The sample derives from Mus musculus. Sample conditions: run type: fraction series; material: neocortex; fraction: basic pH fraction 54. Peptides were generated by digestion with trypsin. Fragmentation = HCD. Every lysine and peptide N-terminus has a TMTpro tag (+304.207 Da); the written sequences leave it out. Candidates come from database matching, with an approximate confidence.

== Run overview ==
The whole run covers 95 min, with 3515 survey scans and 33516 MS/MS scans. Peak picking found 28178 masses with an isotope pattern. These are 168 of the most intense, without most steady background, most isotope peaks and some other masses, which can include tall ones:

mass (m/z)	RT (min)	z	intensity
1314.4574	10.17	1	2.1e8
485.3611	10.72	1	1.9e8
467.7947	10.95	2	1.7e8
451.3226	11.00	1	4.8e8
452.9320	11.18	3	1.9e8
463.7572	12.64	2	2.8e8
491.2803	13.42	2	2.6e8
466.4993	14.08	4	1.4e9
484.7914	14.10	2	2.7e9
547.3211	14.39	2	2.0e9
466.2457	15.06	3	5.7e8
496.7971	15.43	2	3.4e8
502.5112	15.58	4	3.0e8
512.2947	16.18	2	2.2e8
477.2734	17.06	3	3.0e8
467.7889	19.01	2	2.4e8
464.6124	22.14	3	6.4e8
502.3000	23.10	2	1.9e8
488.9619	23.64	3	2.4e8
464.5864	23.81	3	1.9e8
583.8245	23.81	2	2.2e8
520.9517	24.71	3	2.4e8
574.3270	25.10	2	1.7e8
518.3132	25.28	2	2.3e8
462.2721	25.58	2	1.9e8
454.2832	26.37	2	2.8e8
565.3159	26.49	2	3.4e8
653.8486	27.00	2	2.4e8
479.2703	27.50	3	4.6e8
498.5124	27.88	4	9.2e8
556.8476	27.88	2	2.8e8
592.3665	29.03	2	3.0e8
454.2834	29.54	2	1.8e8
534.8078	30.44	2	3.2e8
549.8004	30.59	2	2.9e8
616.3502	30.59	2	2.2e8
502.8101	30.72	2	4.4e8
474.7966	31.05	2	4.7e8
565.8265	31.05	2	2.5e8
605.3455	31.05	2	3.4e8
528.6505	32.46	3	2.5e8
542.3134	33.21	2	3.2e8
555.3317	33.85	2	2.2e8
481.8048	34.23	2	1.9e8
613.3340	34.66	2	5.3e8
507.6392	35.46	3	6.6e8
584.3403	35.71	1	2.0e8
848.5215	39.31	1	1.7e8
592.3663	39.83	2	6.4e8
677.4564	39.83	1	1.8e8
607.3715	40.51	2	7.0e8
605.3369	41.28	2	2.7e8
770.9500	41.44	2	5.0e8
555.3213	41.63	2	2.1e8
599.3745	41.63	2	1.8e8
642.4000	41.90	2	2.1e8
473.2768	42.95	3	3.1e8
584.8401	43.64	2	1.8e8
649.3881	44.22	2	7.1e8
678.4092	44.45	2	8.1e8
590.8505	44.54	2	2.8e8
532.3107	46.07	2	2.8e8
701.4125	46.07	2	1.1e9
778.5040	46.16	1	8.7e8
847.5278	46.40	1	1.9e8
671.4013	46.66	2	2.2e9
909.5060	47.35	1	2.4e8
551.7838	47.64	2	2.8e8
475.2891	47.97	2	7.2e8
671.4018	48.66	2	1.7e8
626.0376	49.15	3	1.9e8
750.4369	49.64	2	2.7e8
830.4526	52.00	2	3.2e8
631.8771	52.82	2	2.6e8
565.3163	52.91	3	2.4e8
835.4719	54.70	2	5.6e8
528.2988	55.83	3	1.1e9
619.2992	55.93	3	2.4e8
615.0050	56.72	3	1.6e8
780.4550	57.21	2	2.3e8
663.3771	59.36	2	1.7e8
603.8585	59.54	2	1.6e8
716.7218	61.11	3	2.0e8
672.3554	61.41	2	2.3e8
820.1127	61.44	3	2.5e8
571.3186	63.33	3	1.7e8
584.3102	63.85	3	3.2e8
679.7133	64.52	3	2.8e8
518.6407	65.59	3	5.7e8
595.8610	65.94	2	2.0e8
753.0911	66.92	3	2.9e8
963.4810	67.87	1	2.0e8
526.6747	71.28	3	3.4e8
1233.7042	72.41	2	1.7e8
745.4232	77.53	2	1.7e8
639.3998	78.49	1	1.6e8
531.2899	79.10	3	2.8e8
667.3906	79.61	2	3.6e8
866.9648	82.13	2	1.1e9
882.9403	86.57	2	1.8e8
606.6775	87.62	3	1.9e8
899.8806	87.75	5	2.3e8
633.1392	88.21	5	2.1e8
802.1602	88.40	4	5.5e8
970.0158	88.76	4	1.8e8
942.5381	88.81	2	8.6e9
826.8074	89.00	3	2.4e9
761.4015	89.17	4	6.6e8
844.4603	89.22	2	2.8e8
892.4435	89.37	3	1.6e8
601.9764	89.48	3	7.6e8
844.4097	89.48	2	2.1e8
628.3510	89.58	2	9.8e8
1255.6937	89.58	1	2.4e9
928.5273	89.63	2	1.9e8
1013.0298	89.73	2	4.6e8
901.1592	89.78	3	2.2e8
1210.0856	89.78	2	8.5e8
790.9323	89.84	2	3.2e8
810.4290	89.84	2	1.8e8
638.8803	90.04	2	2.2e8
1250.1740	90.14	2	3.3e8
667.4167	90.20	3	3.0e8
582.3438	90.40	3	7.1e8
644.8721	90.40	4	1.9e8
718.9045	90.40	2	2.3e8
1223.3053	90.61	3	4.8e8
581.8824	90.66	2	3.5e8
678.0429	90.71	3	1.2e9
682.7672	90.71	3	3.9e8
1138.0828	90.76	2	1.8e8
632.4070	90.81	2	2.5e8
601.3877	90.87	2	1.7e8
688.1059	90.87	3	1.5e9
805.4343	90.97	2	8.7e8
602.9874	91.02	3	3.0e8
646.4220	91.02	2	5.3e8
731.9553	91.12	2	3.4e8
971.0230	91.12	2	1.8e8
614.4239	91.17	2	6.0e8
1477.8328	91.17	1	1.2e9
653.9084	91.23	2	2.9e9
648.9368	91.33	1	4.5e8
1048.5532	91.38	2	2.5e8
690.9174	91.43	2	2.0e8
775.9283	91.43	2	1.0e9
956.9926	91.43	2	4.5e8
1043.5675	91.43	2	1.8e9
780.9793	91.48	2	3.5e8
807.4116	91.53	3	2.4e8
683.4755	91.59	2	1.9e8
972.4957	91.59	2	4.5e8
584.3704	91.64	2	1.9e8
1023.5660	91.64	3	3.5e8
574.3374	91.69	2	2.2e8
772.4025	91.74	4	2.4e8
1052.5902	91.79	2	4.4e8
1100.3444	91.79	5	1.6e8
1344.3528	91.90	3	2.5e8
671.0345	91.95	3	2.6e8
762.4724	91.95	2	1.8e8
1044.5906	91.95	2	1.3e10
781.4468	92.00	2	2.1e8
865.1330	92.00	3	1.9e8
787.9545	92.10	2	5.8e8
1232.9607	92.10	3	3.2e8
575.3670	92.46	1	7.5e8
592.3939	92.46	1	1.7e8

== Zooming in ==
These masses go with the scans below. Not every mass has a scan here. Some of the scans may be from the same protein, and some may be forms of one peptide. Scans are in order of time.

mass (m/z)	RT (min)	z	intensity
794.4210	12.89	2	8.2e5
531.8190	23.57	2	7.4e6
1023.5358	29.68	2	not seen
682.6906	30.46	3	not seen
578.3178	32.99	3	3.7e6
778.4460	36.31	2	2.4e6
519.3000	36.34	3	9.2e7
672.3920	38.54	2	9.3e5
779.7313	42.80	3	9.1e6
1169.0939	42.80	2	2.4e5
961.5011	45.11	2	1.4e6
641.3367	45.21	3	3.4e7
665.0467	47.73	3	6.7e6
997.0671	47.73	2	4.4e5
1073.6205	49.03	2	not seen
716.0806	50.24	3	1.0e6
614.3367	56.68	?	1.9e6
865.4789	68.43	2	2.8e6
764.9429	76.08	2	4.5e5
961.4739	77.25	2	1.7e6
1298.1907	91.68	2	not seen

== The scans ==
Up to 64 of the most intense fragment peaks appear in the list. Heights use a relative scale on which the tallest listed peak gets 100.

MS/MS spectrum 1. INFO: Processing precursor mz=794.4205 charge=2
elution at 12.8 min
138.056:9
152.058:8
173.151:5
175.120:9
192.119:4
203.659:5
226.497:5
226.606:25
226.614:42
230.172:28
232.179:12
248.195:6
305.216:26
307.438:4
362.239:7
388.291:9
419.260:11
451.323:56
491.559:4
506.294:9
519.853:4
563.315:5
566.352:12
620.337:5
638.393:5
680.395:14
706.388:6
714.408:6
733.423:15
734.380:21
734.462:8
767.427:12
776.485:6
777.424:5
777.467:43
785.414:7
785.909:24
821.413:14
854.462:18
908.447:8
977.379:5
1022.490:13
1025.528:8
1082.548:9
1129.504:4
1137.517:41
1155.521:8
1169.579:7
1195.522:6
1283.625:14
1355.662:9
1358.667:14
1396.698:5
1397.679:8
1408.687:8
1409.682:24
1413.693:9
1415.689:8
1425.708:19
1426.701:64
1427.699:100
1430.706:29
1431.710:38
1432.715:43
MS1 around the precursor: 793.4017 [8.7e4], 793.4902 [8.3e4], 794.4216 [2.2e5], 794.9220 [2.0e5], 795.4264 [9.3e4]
Shortlist:
1. GGSGGNSSNDK: 99%
Source protein: Dystrophia myotonica WD repeat-containing protein (Dmwd, Q08274)
Assignments:
305.216,tag ion
362.239,b1
419.260,b2
451.323,y1
506.294,b3
563.315,b4
566.352,y2
620.337,b5
680.395,y3
706.388,a6
734.380,b6
767.427,y4
785.414,precursor-H2O++
785.909,precursor-NH3++
821.413,b7
854.462,y5
908.447,b8
1022.490,b9
1025.528,y7
1082.548,y8
1137.517,b10
1169.579,y9

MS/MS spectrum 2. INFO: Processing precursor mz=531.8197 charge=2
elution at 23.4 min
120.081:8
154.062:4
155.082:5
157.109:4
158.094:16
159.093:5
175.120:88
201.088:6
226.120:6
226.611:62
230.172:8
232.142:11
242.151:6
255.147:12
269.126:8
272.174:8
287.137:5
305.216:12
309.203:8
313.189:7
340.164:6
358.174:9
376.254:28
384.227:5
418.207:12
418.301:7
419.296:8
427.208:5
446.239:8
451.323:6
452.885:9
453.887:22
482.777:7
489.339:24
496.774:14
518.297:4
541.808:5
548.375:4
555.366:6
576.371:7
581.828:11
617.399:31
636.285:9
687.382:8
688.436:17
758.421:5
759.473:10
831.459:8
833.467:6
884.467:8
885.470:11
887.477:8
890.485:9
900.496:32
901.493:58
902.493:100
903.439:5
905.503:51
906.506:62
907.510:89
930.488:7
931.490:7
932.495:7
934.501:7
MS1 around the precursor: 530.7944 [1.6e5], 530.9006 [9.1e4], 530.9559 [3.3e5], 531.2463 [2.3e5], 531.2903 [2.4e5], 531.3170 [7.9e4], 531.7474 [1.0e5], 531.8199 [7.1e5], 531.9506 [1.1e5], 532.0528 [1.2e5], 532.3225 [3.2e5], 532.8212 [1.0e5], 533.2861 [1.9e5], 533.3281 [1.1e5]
Shortlist:
1. ALQAAER: 99%
Source protein: Multiple PDZ domain protein (Mpdz, Q8VBX6)
Assignments:
157.109,y1-H2O
158.094,y1-NH3
175.120,y1
287.137,y2-NH3
305.216,tag ion
313.189,internal LQA
358.174,y3-NH3
376.254,b1
384.227,internal LQAA
446.239,y4
489.339,b2
617.399,b3
687.382,y6
688.436,b4
759.473,b5

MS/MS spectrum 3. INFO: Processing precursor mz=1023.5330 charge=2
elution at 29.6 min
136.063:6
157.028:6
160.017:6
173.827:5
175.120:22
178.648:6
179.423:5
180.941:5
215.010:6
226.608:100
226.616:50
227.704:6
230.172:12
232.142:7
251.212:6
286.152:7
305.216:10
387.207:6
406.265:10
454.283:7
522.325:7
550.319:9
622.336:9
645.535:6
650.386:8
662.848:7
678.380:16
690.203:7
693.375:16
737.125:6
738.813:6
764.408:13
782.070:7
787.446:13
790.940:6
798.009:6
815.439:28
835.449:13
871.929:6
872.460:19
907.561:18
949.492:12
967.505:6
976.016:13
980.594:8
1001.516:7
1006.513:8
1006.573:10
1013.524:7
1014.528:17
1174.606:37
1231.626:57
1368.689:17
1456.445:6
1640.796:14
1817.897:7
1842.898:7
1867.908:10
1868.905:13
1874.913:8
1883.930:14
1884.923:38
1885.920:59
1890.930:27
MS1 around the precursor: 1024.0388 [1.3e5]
Shortlist:
1. TGSQHGPQNAAAATFQR: 99%
Source protein: Catenin delta-2 (Ctnnd2, O35927)
Assignments:
175.120,y1
286.152,y2-NH3
305.216,tag ion
406.265,b1
522.325,a3
550.319,b3
622.336,y5
650.386,a4
678.380,b4
693.375,y6
764.408,y7
787.446,a5
815.439,b5
835.449,y8
872.460,b6
949.492,y9
1014.528,precursor-H2O++
1174.606,y11
1231.626,y12
1368.689,y13
1640.796,y16

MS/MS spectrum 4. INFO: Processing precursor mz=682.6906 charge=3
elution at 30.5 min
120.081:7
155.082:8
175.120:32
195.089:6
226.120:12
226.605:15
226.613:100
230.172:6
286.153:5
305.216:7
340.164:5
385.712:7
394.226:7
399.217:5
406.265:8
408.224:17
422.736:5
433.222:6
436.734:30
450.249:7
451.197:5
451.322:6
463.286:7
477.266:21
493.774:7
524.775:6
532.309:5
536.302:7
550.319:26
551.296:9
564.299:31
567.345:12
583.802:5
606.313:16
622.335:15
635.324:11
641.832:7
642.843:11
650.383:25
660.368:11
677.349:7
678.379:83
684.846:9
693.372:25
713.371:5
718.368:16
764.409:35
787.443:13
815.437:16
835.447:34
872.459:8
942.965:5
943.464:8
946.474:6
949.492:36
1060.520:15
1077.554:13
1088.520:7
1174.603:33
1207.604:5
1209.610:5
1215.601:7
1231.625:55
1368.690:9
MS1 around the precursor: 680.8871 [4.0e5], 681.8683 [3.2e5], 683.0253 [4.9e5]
Same neutral mass as scan 3, in a different charge state. Recurring here: that scan's y5, y6, y7, y8, y9, y11, y12 and y13.
Shortlist:
1. TGSQHGPQNAAAATFQR: 99%
Source protein: Catenin delta-2 (Ctnnd2, O35927)
Assignments:
120.081,imm F
155.082,internal GP
175.120,y1
195.089,internal HG
226.120,internal PQ
286.153,y2-NH3
305.216,tag ion
340.164,internal PQN
399.217,b5-H2O++
406.265,b1
408.224,b5++
433.222,y3-NH3
436.734,b6++
450.249,y3
463.286,b2
532.309,b3-H2O
550.319,b3
551.296,y4
606.313,b9++
622.335,y5
641.832,b10++
650.383,a4
660.368,b4-H2O
677.349,b11++
678.379,b4
684.846,y13++
693.372,y6
764.409,y7
787.443,a5
815.437,b5
835.447,y8
872.459,b6
949.492,y9
1060.520,y10-NH3
1077.554,y10
1174.603,y11
1231.625,y12
1368.690,y13

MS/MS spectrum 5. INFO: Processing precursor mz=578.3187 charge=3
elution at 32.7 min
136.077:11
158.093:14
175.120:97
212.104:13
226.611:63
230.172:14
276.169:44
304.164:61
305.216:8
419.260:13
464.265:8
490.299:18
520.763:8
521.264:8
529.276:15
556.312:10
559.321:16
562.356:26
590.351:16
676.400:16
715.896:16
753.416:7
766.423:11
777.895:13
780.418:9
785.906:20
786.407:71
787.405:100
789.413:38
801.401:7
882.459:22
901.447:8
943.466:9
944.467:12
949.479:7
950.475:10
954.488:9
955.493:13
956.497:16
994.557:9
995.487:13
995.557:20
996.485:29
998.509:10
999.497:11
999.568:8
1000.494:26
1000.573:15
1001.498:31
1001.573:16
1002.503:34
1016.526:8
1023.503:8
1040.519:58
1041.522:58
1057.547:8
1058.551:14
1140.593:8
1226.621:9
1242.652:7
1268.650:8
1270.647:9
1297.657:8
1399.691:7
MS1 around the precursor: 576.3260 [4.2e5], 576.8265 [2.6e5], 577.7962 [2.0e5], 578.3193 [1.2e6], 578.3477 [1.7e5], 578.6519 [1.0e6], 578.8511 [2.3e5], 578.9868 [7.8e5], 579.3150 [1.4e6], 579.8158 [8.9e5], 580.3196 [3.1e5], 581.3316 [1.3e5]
Shortlist:
1. NASVPNLRGSEER: 99%
Source protein: Mitochondrial fission regulator 1-like (Mtfr1l, Q9CWE0)
Assignments:
158.093,y1-NH3
175.120,y1
304.164,y2
305.216,tag ion
419.260,b1
490.299,b2
520.763,y9-NH3++
521.264,y9-NH3++ isotope
529.276,y9++
559.321,b3-H2O
676.400,b4
943.466,y8-NH3
1000.573,b7
1001.573,b7 isotope
1040.519,y9-NH3
1041.522,y9-NH3 isotope
1057.547,y9
1226.621,y11-NH3
1297.657,y12-NH3

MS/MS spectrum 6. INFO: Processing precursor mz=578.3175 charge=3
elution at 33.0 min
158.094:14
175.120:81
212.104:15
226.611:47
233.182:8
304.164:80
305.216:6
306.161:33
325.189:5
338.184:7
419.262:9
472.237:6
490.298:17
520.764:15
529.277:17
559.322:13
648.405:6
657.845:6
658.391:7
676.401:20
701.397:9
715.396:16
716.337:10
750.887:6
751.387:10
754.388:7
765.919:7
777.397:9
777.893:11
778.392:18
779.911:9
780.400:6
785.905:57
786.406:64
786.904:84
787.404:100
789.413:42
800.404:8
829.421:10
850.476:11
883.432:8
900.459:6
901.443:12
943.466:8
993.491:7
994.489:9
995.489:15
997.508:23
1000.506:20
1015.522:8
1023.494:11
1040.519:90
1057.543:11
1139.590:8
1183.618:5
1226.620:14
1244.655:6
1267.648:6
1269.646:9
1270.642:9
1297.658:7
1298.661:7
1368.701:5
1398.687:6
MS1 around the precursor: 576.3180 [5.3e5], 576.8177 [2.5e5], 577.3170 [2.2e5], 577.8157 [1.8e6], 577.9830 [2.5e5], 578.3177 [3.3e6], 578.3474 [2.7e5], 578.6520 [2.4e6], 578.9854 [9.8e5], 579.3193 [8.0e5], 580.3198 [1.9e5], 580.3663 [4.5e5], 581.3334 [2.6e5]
Same precursor as scan 5 and at about the same time. Recurring here: that scan's b1, b2, b4, y1, y2, y9 and y9++.
Shortlist:
1. NASVPNLRGSEER: 90%
Source protein: Mitochondrial fission regulator 1-like (Mtfr1l, Q9CWE0)
Assignments:
158.094,y1-NH3
175.120,y1
304.164,y2
305.216,tag ion
325.189,internal PNL
419.262,b1
472.237,y8-NH3++
490.298,b2
520.764,y9-NH3++
529.277,y9++
559.322,b3-H2O
648.405,a4
657.845,y12++
658.391,b4-H2O
676.401,b4
715.396,b11++
716.337,y6-NH3
779.911,b12++
829.421,y7-NH3
943.466,y8-NH3
1040.519,y9-NH3
1057.543,y9
1139.590,y10-NH3
1226.620,y11-NH3
1297.658,y12-NH3
1298.661,y12-NH3 isotope

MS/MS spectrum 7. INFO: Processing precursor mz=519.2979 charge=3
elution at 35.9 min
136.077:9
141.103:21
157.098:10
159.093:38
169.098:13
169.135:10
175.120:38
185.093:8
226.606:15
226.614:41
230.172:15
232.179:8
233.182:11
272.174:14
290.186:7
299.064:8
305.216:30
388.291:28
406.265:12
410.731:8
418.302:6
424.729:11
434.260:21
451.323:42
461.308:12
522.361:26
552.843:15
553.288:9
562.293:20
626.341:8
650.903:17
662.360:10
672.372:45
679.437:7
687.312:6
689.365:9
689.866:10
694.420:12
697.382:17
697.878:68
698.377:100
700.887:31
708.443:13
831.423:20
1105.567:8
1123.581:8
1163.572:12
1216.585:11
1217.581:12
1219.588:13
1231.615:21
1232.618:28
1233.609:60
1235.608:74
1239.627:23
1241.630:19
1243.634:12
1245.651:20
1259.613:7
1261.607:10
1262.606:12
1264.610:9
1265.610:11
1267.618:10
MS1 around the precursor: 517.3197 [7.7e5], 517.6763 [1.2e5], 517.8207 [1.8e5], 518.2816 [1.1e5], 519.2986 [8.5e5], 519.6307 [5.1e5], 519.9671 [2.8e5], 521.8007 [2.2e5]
Shortlist:
1. EREEWAK: 95%
Source protein: Cytochrome b-c1 complex subunit 7 (Uqcrb, Q9D855)
Assignments:
159.093,imm W
305.216,tag ion
406.265,a1
410.731,y4-NH3++
424.729,b4++
434.260,b1
451.323,y1
522.361,y2
553.288,b6++
708.443,y3
831.423,b4-NH3
1105.567,b6

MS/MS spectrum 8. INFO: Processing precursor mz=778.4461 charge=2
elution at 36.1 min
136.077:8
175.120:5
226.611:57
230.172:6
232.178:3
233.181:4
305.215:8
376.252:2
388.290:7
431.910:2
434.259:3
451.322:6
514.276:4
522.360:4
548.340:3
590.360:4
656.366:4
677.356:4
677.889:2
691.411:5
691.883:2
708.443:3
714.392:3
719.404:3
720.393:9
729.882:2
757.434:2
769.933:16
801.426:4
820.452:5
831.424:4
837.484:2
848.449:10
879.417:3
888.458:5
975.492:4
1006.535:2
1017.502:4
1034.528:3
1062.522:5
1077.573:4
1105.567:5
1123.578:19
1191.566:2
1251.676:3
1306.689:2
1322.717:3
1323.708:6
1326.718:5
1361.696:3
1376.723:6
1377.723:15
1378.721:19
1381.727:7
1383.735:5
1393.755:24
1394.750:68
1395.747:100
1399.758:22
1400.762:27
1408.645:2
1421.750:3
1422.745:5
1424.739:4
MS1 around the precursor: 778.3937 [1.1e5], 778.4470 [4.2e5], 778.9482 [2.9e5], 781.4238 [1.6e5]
The same neutral mass as scan 7, at another charge and at about the same time. Shared peaks include that scan's b1, b6, y1, y2 and y3.
Shortlist:
1. EREEWAK: 90%
Source protein: Cytochrome b-c1 complex subunit 7 (Uqcrb, Q9D855)
Assignments:
305.215,tag ion
434.259,b1
451.322,y1
522.360,y2
590.360,b2
691.411,a3
708.443,y3
719.404,b3
769.933,precursor-NH3++
820.452,y4-NH3
831.424,b4-NH3
837.484,y4
848.449,b4
1006.535,a5
1017.502,b5-NH3
1034.528,b5
1077.573,a6
1105.567,b6

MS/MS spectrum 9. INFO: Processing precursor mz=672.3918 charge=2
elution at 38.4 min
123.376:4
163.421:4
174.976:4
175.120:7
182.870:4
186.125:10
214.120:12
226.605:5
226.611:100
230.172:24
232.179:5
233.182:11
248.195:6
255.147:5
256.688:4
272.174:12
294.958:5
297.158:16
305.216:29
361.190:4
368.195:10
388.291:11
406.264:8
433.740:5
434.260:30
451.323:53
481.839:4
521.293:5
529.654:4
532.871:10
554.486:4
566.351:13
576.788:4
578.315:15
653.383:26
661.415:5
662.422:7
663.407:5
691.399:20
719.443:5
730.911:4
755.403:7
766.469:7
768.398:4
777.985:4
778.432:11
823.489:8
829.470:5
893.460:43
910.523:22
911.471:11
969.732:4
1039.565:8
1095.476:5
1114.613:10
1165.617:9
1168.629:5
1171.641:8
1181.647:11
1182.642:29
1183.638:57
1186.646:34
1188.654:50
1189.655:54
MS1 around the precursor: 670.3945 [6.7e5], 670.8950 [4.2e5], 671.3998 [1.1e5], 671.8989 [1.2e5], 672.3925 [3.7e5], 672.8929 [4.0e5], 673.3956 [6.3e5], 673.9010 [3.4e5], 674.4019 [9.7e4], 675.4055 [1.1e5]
Shortlist:
1. ESGLSDK: 99%
Source protein: Multiple PDZ domain protein (Mpdz, Q8VBX6)
Assignments:
305.216,tag ion
406.264,a1
434.260,b1
451.323,y1
521.293,b2
566.351,y2
578.315,b3
653.383,y3
663.407,a4
691.399,b4
766.469,y4
778.432,b5
823.489,y5
893.460,b6
910.523,y6

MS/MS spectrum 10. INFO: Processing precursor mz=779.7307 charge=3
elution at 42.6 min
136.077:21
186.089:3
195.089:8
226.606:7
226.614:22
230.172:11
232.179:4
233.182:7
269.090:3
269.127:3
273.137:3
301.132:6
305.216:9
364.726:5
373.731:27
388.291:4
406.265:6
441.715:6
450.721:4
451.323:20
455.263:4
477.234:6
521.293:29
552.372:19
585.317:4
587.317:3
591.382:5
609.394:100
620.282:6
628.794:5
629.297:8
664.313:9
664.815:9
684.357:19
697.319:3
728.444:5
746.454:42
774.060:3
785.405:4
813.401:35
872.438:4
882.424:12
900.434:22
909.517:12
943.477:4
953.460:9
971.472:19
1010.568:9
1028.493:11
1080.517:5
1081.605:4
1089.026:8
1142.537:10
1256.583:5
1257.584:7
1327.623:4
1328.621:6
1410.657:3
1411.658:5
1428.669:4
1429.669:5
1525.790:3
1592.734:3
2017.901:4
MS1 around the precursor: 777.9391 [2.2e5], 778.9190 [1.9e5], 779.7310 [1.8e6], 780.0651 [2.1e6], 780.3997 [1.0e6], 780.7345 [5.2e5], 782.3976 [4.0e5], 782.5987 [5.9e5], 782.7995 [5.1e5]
Shortlist:
1. TDYESAGNNATYHGTK: 99%
Source protein: Catenin delta-2 (Ctnnd2, O35927)
Assignments:
136.077,imm Y
186.089,internal NA
195.089,internal HG
273.137,internal YH-CO
301.132,internal YH
305.216,tag ion
364.726,y4-H2O++
373.731,y4++
406.265,b1
451.323,y1
455.263,y5++
521.293,b2
552.372,y2
591.382,y3-H2O
609.394,y3
684.357,b3
728.444,y4-H2O
746.454,y4
774.060,precursor-NH3+++
785.405,a4
813.401,b4
872.438,a5
882.424,b5-H2O
900.434,b5
909.517,y5
943.477,a6
953.460,b6-H2O
971.472,b6
1010.568,y6
1028.493,b7
1081.605,y7
1142.537,b8
1256.583,b9
1257.584,b9 isotope
1327.623,b10
1328.621,b10 isotope
1410.657,b11-H2O
1411.658,b11-H2O isotope
1428.669,b11
1429.669,b11 isotope

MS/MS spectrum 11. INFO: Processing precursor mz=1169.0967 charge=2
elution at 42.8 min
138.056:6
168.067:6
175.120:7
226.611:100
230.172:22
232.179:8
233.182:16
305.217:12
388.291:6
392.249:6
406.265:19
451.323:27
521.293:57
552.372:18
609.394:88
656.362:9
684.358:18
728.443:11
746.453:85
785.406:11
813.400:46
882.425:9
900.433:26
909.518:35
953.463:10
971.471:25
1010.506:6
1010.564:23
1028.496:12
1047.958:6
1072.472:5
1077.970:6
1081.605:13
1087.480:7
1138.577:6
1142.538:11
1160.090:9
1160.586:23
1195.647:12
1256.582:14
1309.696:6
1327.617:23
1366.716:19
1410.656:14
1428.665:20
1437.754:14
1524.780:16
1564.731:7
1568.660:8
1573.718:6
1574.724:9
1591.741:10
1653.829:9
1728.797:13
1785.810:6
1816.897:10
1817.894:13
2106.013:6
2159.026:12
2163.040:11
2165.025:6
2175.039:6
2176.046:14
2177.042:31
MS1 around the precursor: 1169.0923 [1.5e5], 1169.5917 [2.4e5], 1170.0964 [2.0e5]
Same neutral mass as scan 10, at another charge and at about the same time. Recurring here: that scan's b11, y1, y2, y3, y4, y5, y6 and y7.
Shortlist:
1. TDYESAGNNATYHGTK: 99%
Source protein: Catenin delta-2 (Ctnnd2, O35927)
Assignments:
305.217,tag ion
406.265,b1
451.323,y1
521.293,b2
552.372,y2
609.394,y3
656.362,a3
684.358,b3
728.443,y4-H2O
746.453,y4
785.406,a4
813.400,b4
882.425,b5-H2O
900.433,b5
909.518,y5
953.463,b6-H2O
971.471,b6
1010.564,y6
1028.496,b7
1081.605,y7
1142.538,b8
1160.090,precursor-H2O++
1160.586,precursor-NH3++
1195.647,y8
1256.582,b9
1309.696,y9
1327.617,b10
1366.716,y10
1410.656,b11-H2O
1428.665,b11
1437.754,y11
1524.780,y12
1573.718,b12-H2O
1574.724,b12-H2O isotope
1591.741,b12
1653.829,y13
1728.797,b13
1785.810,b14
1816.897,y14
1817.894,y14 isotope

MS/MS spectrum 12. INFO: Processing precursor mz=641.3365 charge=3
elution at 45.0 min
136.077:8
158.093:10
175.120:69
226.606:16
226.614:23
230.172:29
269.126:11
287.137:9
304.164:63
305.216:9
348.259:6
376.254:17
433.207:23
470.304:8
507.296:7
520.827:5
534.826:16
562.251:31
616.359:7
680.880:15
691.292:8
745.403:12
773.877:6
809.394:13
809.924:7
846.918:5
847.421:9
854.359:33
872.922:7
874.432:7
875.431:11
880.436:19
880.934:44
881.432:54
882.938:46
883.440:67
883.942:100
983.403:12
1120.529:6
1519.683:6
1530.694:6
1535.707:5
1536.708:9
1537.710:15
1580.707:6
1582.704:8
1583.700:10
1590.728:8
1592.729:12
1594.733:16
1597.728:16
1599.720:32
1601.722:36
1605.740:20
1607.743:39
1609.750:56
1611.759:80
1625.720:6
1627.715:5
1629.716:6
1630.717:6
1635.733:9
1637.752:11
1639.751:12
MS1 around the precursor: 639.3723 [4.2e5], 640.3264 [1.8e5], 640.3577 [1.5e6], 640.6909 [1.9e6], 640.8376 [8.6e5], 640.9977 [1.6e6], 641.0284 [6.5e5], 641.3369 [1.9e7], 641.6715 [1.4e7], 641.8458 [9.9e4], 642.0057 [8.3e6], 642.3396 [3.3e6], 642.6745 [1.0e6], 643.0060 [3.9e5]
Shortlist:
1. AMKEYEEEER: 99%
Source protein: Hsp90 co-chaperone Cdc37 (Cdc37, Q61081)
Assignments:
136.077,imm Y
158.093,y1-NH3
175.120,y1
287.137,y2-NH3
304.164,y2
305.216,tag ion
348.259,a1
376.254,b1
433.207,y3
470.304,b3++
507.296,b2
534.826,b4++
562.251,y4
616.359,b5++
680.880,b6++
691.292,y5
745.403,b7++
773.877,y9++
809.924,b8++
854.359,y6
983.403,y7

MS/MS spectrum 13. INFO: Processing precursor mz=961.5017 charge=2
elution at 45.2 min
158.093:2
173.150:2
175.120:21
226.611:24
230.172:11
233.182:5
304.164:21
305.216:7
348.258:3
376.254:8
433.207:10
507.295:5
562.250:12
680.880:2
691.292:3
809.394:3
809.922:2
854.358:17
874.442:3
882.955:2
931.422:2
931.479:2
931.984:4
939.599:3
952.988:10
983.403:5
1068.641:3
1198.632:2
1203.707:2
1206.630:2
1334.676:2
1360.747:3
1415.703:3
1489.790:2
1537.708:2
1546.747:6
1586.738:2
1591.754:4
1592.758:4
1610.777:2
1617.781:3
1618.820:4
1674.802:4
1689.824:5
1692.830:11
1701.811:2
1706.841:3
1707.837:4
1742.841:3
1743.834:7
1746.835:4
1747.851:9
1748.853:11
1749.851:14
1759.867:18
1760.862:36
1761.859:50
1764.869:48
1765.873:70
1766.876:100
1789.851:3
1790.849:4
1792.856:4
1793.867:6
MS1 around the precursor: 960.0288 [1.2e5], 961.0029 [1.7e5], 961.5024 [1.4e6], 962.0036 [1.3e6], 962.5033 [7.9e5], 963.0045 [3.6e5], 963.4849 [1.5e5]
The same neutral mass as scan 12, in a different charge state and at about the same time. The peaks in common include scan 12's b8++, y1, y2, y3, y4, y5, y6 and y7.
Shortlist:
1. AMKEYEEEER: 99%
Source protein: Hsp90 co-chaperone Cdc37 (Cdc37, Q61081)
Assignments:
158.093,y1-NH3
175.120,y1
304.164,y2
305.216,tag ion
348.258,a1
376.254,b1
433.207,y3
507.295,b2
562.250,y4
680.880,b6++
691.292,y5
809.922,b8++
854.358,y6
874.442,b9++
939.599,b3
952.988,precursor-NH3++
983.403,y7
1068.641,b4
1360.747,b6
1415.703,y8
1489.790,b7
1546.747,y9

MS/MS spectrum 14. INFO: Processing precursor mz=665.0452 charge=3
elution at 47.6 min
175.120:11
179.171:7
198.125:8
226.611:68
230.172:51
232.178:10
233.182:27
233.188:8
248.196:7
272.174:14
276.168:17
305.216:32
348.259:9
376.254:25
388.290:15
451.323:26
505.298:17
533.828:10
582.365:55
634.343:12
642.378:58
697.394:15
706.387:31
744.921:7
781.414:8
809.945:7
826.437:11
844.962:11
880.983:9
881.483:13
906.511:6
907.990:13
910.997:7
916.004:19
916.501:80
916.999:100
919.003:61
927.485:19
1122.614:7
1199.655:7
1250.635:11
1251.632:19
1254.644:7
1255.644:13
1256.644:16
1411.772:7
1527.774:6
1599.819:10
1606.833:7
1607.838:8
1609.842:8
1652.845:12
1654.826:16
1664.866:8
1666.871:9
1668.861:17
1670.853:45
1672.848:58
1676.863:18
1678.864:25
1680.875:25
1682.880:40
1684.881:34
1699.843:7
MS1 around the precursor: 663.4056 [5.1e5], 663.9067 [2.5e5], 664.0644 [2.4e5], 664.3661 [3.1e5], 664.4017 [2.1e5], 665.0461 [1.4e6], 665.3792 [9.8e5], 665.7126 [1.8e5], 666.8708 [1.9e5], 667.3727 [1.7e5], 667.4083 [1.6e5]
Shortlist:
1. AEEKTEDMK: 99%
Source protein: Syntaxin-binding protein 6 (Stxbp6, Q8R3T5)
Assignments:
305.216,tag ion
348.259,a1
376.254,b1
451.323,y1
505.298,b2
533.828,b4++
582.365,y2
634.343,b3
697.394,y3
706.387,b7++
744.921,y7++
826.437,y4
927.485,y5
1411.772,b7

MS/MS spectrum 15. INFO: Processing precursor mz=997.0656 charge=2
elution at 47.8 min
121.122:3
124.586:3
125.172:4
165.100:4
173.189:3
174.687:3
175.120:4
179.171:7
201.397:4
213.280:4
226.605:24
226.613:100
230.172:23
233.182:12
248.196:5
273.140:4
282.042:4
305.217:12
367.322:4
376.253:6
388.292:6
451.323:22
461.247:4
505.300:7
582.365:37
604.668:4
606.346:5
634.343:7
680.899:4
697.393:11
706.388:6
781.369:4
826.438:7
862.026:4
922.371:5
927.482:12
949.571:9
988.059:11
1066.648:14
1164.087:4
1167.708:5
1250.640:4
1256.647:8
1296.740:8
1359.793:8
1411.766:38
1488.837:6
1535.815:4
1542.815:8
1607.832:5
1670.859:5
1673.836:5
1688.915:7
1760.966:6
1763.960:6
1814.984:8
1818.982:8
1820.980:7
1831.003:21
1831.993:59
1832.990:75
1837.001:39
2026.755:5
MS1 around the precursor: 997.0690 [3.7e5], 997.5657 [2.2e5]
The same neutral mass as scan 14, at another charge and at about the same time. The peaks in common include that scan's b3, b7, b7++, y1, y2, y3, y4 and y5.
Shortlist:
1. AEEKTEDMK: 99%
Source protein: Syntaxin-binding protein 6 (Stxbp6, Q8R3T5)
Assignments:
305.217,tag ion
376.253,b1
451.323,y1
505.300,b2
582.365,y2
606.346,a3
634.343,b3
697.393,y3
706.388,b7++
826.438,y4
927.482,y5
988.059,precursor-H2O++
1066.648,b4
1296.740,b6
1359.793,y6
1411.766,b7
1488.837,y7
1542.815,b8

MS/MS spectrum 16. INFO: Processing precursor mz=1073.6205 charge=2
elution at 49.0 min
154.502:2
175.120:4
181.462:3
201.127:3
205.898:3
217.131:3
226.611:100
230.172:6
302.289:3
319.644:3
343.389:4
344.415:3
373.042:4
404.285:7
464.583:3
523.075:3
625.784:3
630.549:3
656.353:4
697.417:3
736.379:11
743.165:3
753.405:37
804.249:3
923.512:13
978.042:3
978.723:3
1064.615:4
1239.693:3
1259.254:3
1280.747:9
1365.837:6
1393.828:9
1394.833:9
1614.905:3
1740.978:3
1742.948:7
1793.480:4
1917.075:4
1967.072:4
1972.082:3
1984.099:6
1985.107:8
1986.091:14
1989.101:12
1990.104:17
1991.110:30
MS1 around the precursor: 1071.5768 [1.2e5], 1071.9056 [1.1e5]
Shortlist:
1. VEEKEGIPPQQQR: 99%
Source protein: Ubiquitin-like protein NEDD8 (Nedd8, P29595)
Assignments:
175.120,y1
404.285,b1
656.353,y5
697.417,b7++
736.379,y6-NH3
753.405,y6
923.512,y8
978.042,b12-NH3++
1064.615,precursor-H2O++
1280.747,b6
1365.837,a7
1393.828,b7
1394.833,b7 isotope
1742.948,y12

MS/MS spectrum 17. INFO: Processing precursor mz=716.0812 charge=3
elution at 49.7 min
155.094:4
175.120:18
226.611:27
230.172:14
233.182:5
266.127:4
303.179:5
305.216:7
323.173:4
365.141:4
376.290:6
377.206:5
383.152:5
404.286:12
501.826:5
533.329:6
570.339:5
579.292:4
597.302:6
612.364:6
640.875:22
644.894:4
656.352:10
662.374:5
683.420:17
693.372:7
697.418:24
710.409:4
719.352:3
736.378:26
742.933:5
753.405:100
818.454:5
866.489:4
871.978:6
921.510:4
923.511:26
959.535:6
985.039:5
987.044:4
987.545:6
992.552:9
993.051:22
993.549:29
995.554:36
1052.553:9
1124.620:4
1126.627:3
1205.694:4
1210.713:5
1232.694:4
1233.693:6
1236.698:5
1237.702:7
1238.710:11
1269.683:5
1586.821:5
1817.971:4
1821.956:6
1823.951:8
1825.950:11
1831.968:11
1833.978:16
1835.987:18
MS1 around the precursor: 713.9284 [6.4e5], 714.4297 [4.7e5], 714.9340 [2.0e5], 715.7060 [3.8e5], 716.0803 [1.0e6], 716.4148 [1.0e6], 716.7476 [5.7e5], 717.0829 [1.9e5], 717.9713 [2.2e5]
Same neutral mass as scan 16, at another charge. Shared peaks include scan 16's b1, b7++, y1, y5, y6 and y8.
Shortlist:
1. VEEKEGIPPQQQR: 99%
Source protein: Ubiquitin-like protein NEDD8 (Nedd8, P29595)
Assignments:
175.120,y1
303.179,y2
305.216,tag ion
323.173,internal PPQ
376.290,a1
377.206,y6++
404.286,b1
533.329,b2
579.292,internal PPQQQ
612.364,b5++
640.875,b6++
656.352,y5
662.374,b3
697.418,b7++
710.409,precursor-NH3+++
736.378,y6-NH3
742.933,y10++
753.405,y6
866.489,y7
871.978,y12++
923.511,y8
1052.553,y9

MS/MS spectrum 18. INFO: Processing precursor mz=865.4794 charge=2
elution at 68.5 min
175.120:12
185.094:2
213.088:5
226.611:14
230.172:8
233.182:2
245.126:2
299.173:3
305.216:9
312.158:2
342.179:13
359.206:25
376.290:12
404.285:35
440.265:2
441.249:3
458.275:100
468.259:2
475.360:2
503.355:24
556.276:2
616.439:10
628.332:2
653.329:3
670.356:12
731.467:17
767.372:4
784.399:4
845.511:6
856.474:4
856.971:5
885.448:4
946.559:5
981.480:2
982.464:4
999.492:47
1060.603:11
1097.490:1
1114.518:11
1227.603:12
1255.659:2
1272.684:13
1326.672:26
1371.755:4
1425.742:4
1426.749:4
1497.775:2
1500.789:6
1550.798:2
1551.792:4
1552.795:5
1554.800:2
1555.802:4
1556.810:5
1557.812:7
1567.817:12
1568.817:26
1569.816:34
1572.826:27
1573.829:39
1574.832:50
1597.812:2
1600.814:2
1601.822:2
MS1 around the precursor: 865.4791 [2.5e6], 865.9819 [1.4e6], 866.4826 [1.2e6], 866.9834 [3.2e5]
Shortlist:
1. VVIDNTNPDVPSR: 99%
Source protein: Bifunctional polynucleotide phosphatase/kinase (Pnkp, Q9JLV6)
Assignments:
175.120,y1
185.094,internal PS
213.088,internal PD
245.126,y2-NH3
305.216,tag ion
312.158,internal PDV
342.179,y3-NH3
359.206,y3
376.290,a1
404.285,b1
440.265,y4-H2O
441.249,y4-NH3
458.275,y4
475.360,a2
503.355,b2
556.276,y5-NH3
616.439,b3
653.329,y6-NH3
670.356,y6
731.467,b4
767.372,y7-NH3
784.399,y7
845.511,b5
856.474,precursor-H2O++
856.971,precursor-NH3++
885.448,y8
946.559,b6
981.480,y9-H2O
982.464,y9-NH3
999.492,y9
1060.603,b7
1097.490,y10-NH3
1114.518,y10
1227.603,y11
1255.659,b9-NH3
1272.684,b9
1326.672,y12
1371.755,b10

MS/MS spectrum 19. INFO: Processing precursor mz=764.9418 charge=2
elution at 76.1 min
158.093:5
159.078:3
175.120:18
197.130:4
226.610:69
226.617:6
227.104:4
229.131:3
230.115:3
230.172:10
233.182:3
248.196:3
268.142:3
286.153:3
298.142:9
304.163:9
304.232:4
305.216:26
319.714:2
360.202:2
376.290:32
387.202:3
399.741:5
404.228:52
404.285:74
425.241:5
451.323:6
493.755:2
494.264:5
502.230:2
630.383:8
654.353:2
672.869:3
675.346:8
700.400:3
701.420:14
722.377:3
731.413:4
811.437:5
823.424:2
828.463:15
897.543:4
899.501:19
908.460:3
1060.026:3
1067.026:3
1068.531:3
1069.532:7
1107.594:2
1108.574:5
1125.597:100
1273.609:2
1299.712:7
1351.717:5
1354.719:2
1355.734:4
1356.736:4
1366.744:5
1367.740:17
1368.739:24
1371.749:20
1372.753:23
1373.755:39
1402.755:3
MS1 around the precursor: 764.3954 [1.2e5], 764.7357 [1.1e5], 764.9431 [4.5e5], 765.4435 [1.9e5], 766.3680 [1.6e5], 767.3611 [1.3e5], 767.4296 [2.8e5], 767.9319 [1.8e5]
Shortlist:
1. VPEAPVIDTQR: 99%
Source protein: Tripartite motif-containing protein 46 (Trim46, Q7TNM2)
Assignments:
158.093,y1-NH3
175.120,y1
197.130,internal PV
227.104,internal PE
230.115,internal TQ
286.153,y2-NH3
298.142,internal PEA
305.216,tag ion
376.290,a1
387.202,y3-NH3
404.228,y3
404.285,b1
425.241,internal PVID
494.264,internal PEAPV
502.230,y4-NH3
630.383,b3
654.353,internal PVIDTQ
701.420,b4
731.413,y6
811.437,y7-NH3
828.463,y7
897.543,b6
899.501,y8
1107.594,y10-H2O
1108.574,y10-NH3
1125.597,y10

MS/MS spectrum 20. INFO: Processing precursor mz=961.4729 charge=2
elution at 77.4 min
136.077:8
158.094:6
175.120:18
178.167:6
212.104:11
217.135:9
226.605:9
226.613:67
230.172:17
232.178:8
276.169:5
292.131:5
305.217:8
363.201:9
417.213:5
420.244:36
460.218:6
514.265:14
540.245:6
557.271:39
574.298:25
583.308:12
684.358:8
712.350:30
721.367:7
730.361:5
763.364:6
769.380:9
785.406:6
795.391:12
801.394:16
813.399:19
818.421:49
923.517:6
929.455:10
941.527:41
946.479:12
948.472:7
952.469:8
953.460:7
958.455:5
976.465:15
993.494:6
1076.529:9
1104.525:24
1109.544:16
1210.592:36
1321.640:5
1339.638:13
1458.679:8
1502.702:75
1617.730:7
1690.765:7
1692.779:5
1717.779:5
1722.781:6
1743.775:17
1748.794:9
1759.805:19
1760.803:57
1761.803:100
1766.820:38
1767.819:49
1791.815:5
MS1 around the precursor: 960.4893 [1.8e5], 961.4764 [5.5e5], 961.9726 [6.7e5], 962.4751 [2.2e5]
Shortlist:
1. DYETYQPFPNSTR: 99%
Source protein: Catenin delta-2 (Ctnnd2, O35927)
Assignments:
136.077,imm Y
158.094,y1-NH3
175.120,y1
212.104,internal PN
276.169,y2
292.131,internal YQ
305.217,tag ion
363.201,y3
420.244,b1
460.218,y4-NH3
557.271,y5-NH3
574.298,y5
583.308,b2
684.358,a3
712.350,b3
721.367,y6
785.406,a4
795.391,b4-H2O
801.394,y7-NH3
813.399,b4
818.421,y7
929.455,y8-NH3
946.479,y8
948.472,a5
952.469,precursor-H2O++
958.455,b5-H2O
976.465,b5
1076.529,a6
1104.525,b6
1109.544,y9
1210.592,y10
1339.638,y11
1502.702,y12

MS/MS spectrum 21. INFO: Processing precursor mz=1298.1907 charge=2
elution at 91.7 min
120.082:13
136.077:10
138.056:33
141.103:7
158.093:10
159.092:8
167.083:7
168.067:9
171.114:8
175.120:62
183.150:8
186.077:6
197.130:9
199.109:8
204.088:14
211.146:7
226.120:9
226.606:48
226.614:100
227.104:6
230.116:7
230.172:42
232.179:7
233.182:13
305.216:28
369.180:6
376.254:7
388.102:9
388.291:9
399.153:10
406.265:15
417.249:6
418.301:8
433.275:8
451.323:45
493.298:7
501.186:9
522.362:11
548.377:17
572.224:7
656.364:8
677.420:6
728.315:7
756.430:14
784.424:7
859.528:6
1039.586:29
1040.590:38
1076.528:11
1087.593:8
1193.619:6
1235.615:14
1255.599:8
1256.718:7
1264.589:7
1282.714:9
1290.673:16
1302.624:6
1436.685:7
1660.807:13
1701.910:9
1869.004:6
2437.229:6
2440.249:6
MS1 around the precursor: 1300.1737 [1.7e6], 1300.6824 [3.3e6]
Shortlist:
1. TSYQSLTELNDSPVPLELER: 90%
Source protein: Syntaxin-binding protein 5-like (Stxbp5l, Q5DQR4)
Assignments:
136.077,imm Y
158.093,y1-NH3
175.120,y1
305.216,tag ion
406.265,b1
417.249,y3
493.298,b2
656.364,b3
756.430,y6
784.424,b4
1039.586,y9

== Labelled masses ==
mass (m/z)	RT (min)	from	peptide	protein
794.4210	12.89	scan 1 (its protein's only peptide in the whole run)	GGSGGNSSNDK	Dmwd (rests on one peptide)
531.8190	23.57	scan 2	ALQAAER	Mpdz
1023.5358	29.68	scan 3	TGSQHGPQNAAAATFQR	Ctnnd2
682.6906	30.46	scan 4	TGSQHGPQNAAAATFQR	Ctnnd2
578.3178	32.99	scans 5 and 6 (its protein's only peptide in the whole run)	NASVPNLRGSEER	Mtfr1l (rests on one peptide)
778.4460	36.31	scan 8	EREEWAK	Uqcrb
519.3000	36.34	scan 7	EREEWAK	Uqcrb
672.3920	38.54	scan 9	ESGLSDK	Mpdz
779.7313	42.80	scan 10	TDYESAGNNATYHGTK	Ctnnd2
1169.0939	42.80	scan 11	TDYESAGNNATYHGTK	Ctnnd2
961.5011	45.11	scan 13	AMKEYEEEER	Cdc37
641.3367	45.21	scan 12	AMKEYEEEER	Cdc37
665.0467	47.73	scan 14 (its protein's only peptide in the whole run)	AEEKTEDMK	Stxbp6 (rests on one peptide)
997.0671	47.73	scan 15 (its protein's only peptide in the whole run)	AEEKTEDMK	Stxbp6 (rests on one peptide)
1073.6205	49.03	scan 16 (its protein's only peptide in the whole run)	VEEKEGIPPQQQR	Nedd8 (rests on one peptide)
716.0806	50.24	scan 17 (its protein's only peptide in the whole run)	VEEKEGIPPQQQR	Nedd8 (rests on one peptide)
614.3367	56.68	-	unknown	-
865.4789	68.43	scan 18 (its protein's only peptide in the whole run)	VVIDNTNPDVPSR	Pnkp (rests on one peptide)
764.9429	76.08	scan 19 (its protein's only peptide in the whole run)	VPEAPVIDTQR	Trim46 (rests on one peptide)
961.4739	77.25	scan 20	DYETYQPFPNSTR	Ctnnd2
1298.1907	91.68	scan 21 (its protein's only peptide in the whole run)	TSYQSLTELNDSPVPLELER	Stxbp5l (rests on one peptide)

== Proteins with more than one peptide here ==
- Scans 2 and 9: 2 peptides of Multiple PDZ domain protein (Mpdz, Q8VBX6). These scans cover residues 10-16 and 805-811 of its 2055 residues.
- Scans 3, 4, 10, 11 and 20: 3 peptides of Catenin delta-2 (Ctnnd2, O35927). These scans cover residues 469-485, 1110-1125 and 1175-1187 of its 1247 residues.